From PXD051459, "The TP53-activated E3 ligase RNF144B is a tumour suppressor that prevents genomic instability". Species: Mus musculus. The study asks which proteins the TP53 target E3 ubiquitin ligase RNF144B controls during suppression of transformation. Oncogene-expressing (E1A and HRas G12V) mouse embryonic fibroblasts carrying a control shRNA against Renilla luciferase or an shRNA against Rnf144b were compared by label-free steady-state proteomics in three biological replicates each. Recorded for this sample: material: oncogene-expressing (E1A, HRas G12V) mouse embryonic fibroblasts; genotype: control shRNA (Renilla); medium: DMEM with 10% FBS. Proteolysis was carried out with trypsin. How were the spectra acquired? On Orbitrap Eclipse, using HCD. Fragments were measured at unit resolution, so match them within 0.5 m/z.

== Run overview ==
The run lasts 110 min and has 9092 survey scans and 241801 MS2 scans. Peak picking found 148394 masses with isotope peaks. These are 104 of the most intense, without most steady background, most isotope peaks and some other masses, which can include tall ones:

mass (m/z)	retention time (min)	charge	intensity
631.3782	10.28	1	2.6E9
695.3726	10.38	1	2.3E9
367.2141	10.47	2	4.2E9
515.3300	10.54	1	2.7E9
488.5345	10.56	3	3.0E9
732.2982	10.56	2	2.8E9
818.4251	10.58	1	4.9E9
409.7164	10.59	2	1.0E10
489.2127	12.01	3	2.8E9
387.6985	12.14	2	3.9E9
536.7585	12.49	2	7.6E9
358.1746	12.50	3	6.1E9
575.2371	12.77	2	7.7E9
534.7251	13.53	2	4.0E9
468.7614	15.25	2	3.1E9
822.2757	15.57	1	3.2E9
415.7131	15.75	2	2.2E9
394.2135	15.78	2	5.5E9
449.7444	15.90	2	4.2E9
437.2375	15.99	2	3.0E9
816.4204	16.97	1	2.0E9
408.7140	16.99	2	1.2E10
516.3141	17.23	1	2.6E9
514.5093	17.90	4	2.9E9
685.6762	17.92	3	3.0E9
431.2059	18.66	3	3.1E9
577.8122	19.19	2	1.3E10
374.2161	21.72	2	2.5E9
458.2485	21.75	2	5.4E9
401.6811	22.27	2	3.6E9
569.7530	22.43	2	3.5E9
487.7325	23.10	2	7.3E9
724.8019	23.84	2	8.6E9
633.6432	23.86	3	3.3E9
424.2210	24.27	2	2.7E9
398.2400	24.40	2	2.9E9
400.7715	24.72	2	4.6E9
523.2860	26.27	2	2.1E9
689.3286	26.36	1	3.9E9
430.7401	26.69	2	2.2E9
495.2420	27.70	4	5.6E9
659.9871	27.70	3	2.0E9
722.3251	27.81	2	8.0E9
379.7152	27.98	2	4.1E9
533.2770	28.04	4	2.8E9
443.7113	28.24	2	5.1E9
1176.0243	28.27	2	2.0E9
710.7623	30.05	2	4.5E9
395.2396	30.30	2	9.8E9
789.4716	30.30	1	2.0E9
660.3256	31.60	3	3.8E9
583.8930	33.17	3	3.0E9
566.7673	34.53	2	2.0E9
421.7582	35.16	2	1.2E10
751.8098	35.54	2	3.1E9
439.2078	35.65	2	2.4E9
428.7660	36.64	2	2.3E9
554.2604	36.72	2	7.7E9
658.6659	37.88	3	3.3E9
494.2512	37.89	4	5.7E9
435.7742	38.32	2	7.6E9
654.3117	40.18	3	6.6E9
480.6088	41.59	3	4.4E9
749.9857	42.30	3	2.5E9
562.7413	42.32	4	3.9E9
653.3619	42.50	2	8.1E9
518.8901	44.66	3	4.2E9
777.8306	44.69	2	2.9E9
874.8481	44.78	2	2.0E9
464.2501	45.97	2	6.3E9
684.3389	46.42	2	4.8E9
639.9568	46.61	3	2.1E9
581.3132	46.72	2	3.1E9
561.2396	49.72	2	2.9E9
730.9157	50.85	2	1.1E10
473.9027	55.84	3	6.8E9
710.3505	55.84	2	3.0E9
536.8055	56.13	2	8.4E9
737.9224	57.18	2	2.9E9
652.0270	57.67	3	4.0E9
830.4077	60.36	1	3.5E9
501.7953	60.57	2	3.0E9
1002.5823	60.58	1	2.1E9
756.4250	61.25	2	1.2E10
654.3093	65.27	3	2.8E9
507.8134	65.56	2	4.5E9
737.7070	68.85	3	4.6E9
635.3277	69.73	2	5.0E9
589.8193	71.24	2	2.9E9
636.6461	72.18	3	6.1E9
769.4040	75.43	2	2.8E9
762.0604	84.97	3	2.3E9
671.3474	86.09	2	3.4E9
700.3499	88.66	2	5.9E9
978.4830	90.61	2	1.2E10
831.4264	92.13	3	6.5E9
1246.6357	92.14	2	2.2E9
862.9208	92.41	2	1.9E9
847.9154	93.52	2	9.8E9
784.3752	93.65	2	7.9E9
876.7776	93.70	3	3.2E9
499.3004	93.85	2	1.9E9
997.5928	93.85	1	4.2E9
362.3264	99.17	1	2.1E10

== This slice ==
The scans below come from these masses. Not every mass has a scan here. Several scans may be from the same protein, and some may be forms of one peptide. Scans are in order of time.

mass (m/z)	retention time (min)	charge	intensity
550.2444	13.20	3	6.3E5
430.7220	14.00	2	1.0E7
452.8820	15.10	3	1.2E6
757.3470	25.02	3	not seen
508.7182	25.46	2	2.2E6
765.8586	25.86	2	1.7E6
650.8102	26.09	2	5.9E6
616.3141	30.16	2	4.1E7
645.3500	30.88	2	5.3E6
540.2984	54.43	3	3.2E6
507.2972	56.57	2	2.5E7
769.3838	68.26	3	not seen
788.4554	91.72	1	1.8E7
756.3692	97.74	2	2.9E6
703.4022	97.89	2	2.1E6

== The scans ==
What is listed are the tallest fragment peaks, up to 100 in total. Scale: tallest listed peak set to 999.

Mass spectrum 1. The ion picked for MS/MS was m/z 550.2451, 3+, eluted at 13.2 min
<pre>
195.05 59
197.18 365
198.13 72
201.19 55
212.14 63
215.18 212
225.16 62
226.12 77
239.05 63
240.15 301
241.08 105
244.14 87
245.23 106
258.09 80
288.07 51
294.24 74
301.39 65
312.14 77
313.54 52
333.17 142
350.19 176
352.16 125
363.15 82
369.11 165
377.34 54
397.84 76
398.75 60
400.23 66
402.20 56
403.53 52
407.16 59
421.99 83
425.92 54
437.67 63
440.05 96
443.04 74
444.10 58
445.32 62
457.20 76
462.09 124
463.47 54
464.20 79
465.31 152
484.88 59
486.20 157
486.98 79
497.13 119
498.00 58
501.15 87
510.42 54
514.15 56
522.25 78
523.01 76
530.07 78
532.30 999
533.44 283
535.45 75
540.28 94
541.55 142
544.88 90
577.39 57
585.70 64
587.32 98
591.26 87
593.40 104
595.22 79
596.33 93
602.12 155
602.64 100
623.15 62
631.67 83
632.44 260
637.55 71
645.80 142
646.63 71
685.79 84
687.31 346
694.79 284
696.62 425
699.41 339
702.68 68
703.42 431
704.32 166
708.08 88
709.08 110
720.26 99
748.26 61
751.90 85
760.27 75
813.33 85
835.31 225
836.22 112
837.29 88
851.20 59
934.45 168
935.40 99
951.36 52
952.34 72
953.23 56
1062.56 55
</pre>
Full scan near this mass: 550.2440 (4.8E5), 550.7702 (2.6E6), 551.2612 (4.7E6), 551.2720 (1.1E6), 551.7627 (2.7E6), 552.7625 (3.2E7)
Candidate: EQEAEKVDEEEGEK (0.99)
Ion assignments: [(696.62, "y12(2+)"), (687.31, "b12(2+)"), (240.15, "b2-18"), (835.31, "y7"), (934.45, "y8"), (369.11, "b3-18"), (465.31, "b8(2+)"), (333.17, "y3"), (462.09, "y4"), (836.22, "y7 isotope"), (720.26, "y6"), (935.40, "y8 isotope"), (587.32, "b5 or y10-18(2+)"), (596.33, "y10(2+)"), (591.26, "y5"), (631.67, "y11(2+)"), (1062.56, "y9")]

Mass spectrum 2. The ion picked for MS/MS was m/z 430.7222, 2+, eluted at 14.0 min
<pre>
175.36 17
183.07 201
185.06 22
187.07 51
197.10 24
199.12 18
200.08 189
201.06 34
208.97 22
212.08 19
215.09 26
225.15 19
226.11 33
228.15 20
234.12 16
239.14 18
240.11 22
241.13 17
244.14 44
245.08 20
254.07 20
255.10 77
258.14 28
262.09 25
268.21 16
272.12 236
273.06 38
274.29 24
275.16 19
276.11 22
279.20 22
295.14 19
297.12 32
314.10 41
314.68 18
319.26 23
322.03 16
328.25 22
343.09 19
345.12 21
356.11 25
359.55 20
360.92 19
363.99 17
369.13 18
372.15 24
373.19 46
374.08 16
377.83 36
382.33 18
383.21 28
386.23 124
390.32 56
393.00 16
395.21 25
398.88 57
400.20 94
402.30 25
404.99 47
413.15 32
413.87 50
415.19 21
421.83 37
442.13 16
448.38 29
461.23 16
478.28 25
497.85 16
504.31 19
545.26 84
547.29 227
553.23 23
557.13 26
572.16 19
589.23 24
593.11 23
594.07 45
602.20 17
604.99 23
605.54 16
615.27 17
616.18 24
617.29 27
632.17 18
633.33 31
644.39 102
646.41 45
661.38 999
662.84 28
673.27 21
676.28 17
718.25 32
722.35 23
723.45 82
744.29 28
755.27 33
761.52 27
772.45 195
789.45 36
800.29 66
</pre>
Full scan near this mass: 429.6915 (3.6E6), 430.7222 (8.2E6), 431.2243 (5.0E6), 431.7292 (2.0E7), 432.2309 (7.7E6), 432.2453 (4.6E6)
Candidate: AQNFQPR (0.99)
Ion assignments: [(661.38, "y5"), (272.12, "y2"), (547.29, "y4"), (183.07, "b2-17"), (200.08, "b2"), (644.39, "y5-17"), (400.20, "y3"), (255.10, "y2-17"), (314.10, "b3"), (789.45, "y6"), (297.12, "b3-17"), (383.21, "y3-17"), (589.23, "b5")]

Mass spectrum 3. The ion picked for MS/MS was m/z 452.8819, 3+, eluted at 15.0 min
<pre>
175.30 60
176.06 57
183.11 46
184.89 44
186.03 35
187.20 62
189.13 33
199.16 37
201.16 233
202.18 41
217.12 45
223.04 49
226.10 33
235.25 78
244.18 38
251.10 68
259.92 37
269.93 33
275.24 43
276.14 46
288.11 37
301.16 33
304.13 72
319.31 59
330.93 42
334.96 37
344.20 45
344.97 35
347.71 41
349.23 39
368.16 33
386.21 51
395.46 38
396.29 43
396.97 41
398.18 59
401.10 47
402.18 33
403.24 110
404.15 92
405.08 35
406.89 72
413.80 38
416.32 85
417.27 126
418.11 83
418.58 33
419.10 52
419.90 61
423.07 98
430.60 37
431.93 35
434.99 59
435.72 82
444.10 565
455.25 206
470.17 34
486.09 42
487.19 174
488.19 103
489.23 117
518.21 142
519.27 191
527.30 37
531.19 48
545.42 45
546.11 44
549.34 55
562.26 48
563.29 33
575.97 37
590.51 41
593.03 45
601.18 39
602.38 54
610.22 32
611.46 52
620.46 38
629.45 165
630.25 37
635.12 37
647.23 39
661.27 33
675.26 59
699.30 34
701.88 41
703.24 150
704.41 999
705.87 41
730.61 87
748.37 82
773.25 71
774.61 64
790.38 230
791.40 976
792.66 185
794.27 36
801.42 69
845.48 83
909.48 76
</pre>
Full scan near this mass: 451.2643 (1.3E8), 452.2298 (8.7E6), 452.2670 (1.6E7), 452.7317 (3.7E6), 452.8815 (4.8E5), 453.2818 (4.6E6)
Candidate: VC(cam)STPHIQDGSR (0.90)
Ion assignments: [(455.25, "y8(2+)"), (629.45, "y11(2+)"), (417.27, "y4-17"), (416.32, "y4-18"), (909.48, "y8"), (675.26, "y6"), (562.26, "y5")]

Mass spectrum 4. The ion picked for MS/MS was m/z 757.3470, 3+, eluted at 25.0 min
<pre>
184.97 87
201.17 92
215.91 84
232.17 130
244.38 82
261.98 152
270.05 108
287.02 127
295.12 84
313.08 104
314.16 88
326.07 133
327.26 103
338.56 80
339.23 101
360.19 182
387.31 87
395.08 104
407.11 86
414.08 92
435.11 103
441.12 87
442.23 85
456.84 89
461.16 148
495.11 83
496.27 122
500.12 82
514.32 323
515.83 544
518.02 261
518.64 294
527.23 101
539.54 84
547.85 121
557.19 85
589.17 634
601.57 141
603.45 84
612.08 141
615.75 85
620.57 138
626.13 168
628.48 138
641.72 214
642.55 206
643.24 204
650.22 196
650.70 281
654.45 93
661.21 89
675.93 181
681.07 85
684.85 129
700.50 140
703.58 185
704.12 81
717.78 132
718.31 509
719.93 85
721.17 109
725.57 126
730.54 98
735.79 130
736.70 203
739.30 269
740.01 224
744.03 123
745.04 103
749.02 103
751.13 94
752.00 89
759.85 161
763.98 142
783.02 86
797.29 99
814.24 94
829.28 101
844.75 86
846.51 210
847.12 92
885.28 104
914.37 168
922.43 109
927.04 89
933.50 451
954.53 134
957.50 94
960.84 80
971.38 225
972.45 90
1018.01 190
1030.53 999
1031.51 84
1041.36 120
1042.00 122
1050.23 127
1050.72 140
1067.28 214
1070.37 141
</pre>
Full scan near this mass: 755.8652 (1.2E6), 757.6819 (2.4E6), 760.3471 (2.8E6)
Candidate: GLGQADKDEGPGDPSQEAGTQGR (0.99)
Ion assignments: [(1030.53, "y10"), (589.17, "y6"), (515.83, "y10(2+)"), (718.31, "y7"), (933.50, "y9"), (514.32, "a6"), (971.38, "b10"), (846.51, "y8"), (360.19, "y3"), (914.37, "b9"), (461.16, "y4"), (1050.72, "y21(2+)"), (232.17, "y2"), (922.43, "y18(2+)"), (972.45, "b10 isotope"), (1031.51, "y10 isotope")]

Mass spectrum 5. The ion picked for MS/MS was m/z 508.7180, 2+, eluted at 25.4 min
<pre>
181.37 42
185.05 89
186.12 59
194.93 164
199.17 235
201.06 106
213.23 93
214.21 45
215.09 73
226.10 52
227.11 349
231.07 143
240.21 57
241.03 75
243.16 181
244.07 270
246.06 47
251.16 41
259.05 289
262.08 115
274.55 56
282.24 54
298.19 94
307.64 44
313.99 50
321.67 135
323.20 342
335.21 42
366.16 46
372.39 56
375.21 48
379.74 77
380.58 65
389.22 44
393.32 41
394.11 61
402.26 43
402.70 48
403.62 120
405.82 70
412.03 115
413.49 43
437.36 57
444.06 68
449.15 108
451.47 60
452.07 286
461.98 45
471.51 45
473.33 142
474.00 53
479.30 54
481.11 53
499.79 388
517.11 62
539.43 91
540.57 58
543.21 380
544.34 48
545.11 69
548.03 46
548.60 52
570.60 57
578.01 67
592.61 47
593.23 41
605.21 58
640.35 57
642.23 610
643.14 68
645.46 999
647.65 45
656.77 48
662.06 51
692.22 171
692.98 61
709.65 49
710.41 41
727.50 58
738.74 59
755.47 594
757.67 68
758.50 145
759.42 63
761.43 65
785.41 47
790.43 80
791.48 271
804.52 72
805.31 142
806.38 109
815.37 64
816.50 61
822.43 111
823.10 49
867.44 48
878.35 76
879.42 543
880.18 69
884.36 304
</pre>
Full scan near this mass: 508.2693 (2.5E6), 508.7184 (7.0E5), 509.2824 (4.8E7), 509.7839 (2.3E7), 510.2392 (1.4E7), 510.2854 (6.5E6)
Candidate: HC(cam)NMVLEN (0.99)
Ion assignments: [(642.23, "b5"), (755.47, "b6"), (879.42, "y7"), (499.79, "precursor-18(2+)"), (543.21, "b4"), (884.36, "b7"), (244.07, "y2-18"), (321.67, "b5(2+)"), (262.08, "y2"), (412.03, "b3"), (298.19, "b2"), (643.14, "b5 isotope"), (394.11, "b3-18"), (605.21, "y5"), (375.21, "y3"), (544.34, "b4 isotope")]

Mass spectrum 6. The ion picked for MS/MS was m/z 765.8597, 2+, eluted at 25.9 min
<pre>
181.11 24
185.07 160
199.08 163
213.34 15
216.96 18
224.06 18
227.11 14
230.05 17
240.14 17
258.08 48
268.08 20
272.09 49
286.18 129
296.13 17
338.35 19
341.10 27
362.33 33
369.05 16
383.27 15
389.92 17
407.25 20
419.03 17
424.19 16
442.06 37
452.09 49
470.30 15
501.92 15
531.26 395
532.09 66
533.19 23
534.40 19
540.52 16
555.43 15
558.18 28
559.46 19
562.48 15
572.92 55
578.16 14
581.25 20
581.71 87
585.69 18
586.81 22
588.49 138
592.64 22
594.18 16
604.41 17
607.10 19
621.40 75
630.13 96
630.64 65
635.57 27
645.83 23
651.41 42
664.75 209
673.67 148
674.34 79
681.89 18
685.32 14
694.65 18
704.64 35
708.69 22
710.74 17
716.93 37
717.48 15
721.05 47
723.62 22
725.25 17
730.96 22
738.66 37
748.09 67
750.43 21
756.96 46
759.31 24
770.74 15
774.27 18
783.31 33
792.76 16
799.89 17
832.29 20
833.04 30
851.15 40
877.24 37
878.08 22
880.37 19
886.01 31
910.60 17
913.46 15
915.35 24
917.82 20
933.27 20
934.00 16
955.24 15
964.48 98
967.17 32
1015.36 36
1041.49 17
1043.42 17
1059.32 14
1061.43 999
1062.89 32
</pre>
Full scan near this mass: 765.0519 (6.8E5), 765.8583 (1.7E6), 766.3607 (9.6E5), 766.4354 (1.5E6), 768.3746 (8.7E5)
Candidate: ALSPTPSEC(cam)PESQK (0.99)
Ion assignments: [(1061.43, "y9"), (531.26, "y9(2+)"), (664.75, "y12-18(2+)"), (185.07, "b2"), (673.67, "y12(2+)"), (588.49, "y5"), (964.48, "y8"), (630.13, "y11(2+)"), (581.71, "y10(2+)"), (272.09, "b3"), (452.09, "b5-18"), (258.08, "y2-17"), (877.24, "y7"), (783.31, "b8"), (362.33, "y3"), (341.10, "a4"), (915.35, "a9"), (878.08, "y7 isotope")]

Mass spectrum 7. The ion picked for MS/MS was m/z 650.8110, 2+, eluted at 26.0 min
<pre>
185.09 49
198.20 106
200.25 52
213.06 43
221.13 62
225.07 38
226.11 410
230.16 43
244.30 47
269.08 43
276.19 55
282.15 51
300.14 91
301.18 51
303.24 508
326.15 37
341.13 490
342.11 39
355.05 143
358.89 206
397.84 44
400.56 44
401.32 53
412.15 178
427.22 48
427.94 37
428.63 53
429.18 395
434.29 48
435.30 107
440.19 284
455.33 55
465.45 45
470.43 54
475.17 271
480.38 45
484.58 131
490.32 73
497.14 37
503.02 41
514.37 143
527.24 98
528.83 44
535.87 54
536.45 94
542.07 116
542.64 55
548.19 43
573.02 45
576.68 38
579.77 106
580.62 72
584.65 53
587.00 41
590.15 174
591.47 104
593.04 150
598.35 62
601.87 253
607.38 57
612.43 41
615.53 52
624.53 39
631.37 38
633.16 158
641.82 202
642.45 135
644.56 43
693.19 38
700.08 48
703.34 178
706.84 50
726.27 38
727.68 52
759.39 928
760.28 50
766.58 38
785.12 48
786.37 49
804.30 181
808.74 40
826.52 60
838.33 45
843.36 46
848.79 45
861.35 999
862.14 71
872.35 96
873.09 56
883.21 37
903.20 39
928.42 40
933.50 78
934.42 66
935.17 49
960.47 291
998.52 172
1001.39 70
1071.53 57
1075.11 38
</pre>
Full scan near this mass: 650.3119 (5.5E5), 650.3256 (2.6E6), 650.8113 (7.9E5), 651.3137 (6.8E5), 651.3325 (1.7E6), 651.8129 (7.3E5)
Candidate: PQDVGTLDGDQR (0.99)
Ion assignments: [(861.35, "y8"), (303.24, "y2"), (341.13, "b3"), (226.11, "b2"), (960.47, "y9"), (440.19, "b4"), (475.17, "y4"), (641.82, "precursor-18(2+)"), (804.30, "y7"), (412.15, "a4"), (703.34, "y6"), (590.15, "y5"), (998.52, "b10"), (198.20, "a2"), (598.35, "b6"), (826.52, "b8"), (786.37, "y7-18"), (843.36, "y8-18"), (497.14, "b5")]

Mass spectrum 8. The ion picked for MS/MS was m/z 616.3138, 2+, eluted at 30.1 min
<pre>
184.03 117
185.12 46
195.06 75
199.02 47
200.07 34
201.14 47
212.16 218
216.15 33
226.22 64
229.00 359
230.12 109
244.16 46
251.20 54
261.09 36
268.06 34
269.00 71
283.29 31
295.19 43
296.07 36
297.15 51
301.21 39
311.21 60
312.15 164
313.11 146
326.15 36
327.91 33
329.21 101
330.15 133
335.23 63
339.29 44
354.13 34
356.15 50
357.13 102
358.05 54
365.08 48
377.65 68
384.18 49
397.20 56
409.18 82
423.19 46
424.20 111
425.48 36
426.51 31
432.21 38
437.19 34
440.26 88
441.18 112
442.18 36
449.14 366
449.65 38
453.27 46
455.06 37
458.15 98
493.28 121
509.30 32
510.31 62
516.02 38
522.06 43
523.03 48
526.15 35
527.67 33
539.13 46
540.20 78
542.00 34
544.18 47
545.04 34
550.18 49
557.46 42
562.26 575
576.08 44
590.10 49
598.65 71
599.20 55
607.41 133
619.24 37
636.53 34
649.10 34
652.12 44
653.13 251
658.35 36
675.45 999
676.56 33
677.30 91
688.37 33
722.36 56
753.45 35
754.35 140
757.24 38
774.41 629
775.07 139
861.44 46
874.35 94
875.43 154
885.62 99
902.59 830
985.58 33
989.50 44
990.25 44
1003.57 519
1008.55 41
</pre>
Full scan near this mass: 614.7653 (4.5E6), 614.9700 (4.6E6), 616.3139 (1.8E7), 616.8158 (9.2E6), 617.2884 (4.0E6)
Candidate: NNTQVLINC(cam)R (0.99)
Ion assignments: [(675.45, "y5"), (902.59, "y7"), (774.41, "y6"), (562.26, "y4"), (1003.57, "y8"), (449.14, "y3"), (229.00, "b2"), (212.16, "b2-17"), (312.15, "b3-18"), (607.41, "precursor-18(2+)"), (330.15, "b3"), (493.28, "y8-18(2+)"), (441.18, "b4-17"), (458.15, "b4"), (440.26, "b4-18"), (540.20, "b5-17"), (335.23, "y2"), (201.14, "a2"), (442.18, "b4-17 isotope"), (658.35, "y5-17"), (676.56, "y5 isotope"), (985.58, "y8-18")]

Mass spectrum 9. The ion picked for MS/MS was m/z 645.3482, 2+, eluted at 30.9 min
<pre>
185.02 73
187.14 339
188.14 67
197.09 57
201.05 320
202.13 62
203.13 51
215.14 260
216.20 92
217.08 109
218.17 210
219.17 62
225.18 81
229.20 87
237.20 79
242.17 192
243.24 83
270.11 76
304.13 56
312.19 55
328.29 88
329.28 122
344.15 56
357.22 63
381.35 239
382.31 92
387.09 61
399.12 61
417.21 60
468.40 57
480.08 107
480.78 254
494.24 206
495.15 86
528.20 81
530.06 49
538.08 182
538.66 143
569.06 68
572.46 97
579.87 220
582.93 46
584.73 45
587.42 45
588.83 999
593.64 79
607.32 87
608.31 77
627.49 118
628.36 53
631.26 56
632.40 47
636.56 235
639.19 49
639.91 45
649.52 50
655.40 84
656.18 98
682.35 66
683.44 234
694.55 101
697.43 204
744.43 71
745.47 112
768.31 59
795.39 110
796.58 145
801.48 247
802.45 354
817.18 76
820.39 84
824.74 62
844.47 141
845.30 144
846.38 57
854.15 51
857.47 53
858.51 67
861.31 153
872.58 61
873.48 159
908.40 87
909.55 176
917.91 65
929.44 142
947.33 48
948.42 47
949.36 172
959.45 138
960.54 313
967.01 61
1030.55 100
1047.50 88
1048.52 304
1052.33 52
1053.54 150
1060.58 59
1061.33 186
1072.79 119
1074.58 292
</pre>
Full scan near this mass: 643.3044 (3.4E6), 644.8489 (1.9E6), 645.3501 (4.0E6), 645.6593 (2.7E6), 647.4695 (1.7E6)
Candidate: MPTSTALDRVAK (0.95)
Ion assignments: [(201.05, "a2"), (960.54, "y9"), (480.78, "y9(2+)"), (636.56, "precursor-18(2+)"), (683.44, "y6-18"), (579.87, "y11(2+)"), (218.17, "y2"), (873.48, "y8"), (229.20, "b2"), (399.12, "b4-18"), (417.21, "b4"), (312.19, "b3-18")]

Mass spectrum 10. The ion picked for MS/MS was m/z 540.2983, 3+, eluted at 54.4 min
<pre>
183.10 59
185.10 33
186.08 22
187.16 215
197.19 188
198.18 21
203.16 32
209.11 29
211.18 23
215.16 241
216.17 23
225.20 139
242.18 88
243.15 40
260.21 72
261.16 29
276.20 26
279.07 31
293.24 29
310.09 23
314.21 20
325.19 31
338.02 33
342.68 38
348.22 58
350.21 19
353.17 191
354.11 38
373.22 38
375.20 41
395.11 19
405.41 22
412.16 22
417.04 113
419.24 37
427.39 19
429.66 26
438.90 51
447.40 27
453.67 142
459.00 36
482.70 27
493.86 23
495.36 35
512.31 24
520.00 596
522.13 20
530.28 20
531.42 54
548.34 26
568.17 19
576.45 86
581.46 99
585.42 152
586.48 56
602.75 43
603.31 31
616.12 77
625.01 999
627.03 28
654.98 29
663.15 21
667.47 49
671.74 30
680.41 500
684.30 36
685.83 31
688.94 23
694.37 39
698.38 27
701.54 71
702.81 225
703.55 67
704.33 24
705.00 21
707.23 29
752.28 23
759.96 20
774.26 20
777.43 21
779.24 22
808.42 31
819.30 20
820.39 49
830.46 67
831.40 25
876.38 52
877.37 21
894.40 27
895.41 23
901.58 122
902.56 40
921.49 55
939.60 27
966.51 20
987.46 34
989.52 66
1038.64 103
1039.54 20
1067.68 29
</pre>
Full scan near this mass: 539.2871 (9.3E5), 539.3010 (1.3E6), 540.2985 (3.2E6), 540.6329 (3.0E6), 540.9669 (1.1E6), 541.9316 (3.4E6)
Candidate: ELQPIHAEDGGVLLK (0.99)
Ion assignments: [(625.01, "y12(2+)"), (520.00, "y10(2+)"), (680.41, "b13(2+)"), (215.16, "a2"), (187.16, "y3(2+)"), (353.17, "b3-18"), (225.20, "b2-18"), (901.58, "y9"), (417.04, "y12(3+)"), (1038.64, "y10"), (581.46, "b5"), (242.18, "y2-18"), (576.45, "y11(2+)"), (260.21, "y2"), (701.54, "y7"), (830.46, "y8"), (902.56, "y9 isotope"), (354.11, "b3-18 isotope"), (831.40, "y8 isotope"), (1039.54, "y10 isotope")]

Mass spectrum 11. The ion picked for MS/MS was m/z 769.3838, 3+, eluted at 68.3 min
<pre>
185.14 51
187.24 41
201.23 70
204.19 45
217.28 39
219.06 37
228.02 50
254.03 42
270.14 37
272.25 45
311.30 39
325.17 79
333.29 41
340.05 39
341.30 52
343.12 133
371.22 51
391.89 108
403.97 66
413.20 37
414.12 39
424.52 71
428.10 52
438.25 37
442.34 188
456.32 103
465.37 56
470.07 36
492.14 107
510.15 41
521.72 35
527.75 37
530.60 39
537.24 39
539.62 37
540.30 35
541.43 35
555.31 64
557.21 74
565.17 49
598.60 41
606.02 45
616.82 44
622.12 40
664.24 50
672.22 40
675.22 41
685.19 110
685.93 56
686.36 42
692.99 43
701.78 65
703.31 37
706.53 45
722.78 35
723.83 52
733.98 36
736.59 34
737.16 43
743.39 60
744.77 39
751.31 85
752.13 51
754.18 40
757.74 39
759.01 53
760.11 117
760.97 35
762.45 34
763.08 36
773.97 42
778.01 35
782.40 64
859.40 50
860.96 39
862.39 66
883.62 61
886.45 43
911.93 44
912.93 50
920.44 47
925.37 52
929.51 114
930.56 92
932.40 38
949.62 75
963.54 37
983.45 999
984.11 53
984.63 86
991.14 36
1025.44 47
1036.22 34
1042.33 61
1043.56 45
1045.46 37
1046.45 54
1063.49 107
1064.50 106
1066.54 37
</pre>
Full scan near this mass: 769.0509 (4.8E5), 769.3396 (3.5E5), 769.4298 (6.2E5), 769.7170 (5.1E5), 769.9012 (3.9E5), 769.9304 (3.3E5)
Candidate: RPAASSDPFLSLNSTEDLAEGK via the M+1 peak (0.99)
Ion assignments: [(343.12, "b7(2+)"), (929.51, "b9"), (685.19, "b7"), (391.89, "b8(2+)"), (1063.49, "y10"), (456.32, "b9-18(2+)"), (325.17, "b3"), (862.39, "y8"), (782.40, "b8"), (204.19, "y2"), (333.29, "y3")]

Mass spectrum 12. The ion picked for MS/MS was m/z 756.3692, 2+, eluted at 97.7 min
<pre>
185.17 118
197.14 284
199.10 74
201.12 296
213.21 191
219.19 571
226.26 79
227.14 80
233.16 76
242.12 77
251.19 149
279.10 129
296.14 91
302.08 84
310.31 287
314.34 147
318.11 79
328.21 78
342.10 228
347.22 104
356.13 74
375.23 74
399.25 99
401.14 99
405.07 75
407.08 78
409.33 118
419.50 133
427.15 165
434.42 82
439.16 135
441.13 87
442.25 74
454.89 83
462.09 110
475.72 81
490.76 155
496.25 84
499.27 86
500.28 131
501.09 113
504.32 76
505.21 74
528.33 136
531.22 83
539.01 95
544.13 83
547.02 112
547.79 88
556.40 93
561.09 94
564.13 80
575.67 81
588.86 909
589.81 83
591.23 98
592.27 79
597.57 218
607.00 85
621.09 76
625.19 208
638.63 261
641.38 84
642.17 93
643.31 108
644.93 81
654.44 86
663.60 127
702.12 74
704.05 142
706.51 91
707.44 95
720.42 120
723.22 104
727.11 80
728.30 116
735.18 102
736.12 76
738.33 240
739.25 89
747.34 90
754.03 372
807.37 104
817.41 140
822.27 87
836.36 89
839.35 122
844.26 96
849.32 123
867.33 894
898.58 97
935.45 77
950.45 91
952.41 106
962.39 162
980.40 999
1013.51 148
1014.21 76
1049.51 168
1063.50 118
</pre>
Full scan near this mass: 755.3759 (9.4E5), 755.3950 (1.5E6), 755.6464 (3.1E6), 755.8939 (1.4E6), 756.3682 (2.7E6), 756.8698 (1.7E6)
Candidate: YDC(cam)GEEILITVLS (0.99)
Ion assignments: [(980.40, "b8"), (867.33, "b7"), (219.19, "y2"), (201.12, "y2-18"), (625.19, "b5"), (962.39, "b8-18"), (251.19, "a2"), (439.16, "b3"), (279.10, "b2"), (849.32, "b7-18"), (747.34, "precursor-18(2+)"), (496.25, "b4"), (318.11, "y3")]

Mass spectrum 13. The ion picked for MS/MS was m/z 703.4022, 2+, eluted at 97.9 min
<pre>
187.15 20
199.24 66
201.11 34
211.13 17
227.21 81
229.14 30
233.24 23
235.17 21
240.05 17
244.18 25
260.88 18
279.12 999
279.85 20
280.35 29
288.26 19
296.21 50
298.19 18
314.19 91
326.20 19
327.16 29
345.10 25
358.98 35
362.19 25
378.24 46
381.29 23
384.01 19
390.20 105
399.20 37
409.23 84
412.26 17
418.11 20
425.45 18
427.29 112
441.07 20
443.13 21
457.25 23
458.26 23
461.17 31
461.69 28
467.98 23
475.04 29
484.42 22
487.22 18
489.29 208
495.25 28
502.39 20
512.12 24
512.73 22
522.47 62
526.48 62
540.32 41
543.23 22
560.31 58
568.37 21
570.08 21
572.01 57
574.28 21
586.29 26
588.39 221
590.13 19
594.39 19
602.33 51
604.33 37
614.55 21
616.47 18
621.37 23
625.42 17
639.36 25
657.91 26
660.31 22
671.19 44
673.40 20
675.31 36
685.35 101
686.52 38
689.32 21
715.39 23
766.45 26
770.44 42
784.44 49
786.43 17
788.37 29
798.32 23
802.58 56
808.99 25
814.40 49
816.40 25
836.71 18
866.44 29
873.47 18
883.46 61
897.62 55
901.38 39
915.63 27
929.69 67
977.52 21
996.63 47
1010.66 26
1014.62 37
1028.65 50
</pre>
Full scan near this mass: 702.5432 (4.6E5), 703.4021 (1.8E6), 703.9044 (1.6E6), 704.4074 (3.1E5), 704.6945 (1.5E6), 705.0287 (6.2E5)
Candidate: LLYVLEADSAIAK (0.30)
Ion assignments: [(489.29, "y5 or b4"), (390.20, "b3"), (314.19, "y3-17"), (227.21, "b2"), (199.24, "a2"), (602.33, "b5"), (784.44, "b7-18"), (604.33, "y6"), (675.31, "y7"), (201.11, "y2-17"), (586.29, "y6-18"), (362.19, "a3")]

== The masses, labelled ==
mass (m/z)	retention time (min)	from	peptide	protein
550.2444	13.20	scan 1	EQEAEKVDEEEGEK	Akap12
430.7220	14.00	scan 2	AQNFQPR	Ogfr
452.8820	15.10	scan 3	VC(cam)STPHIQDGSR	Arhgap6
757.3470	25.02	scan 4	GLGQADKDEGPGDPSQEAGTQGR	Ogfr
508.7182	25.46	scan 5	HC(cam)NMVLEN	Snrpd2
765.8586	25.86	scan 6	ALSPTPSEC(cam)PESQK	Ogfr
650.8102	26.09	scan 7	PQDVGTLDGDQR	Ogfr
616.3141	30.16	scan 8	NNTQVLINC(cam)R	Snrpd2
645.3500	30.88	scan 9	MPTSTALDRVAK	Pgm5
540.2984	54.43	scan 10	ELQPIHAEDGGVLLK	Riok1
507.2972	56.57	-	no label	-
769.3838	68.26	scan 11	RPAASSDPFLSLNSTEDLAEGK via the M+1 peak	Arhgap6
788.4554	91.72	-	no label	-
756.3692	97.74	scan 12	YDC(cam)GEEILITVLS	Eif5a
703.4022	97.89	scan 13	LLYVLEADSAIAK (only a guess)	Ppl, if the peptide is right

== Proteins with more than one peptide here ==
- Scans 2, 4, 6 and 7: 4 peptides of Opioid growth factor receptor (Ogfr, Q99PG2). These scans cover residues 183-189, 296-318, 343-354 and 450-463 of its 633 residues.
- Scans 3 and 11: 2 peptides of Rho GTPase-activating protein 6 (Arhgap6, O54834). These scans cover residues 822-833 and 837-858 of its 987 residues.
- Scans 5 and 8: 2 peptides of Small nuclear ribonucleoprotein Sm D2 (Snrpd2, P62317). These scans cover residues 38-47 and 62-69 of its 118 residues.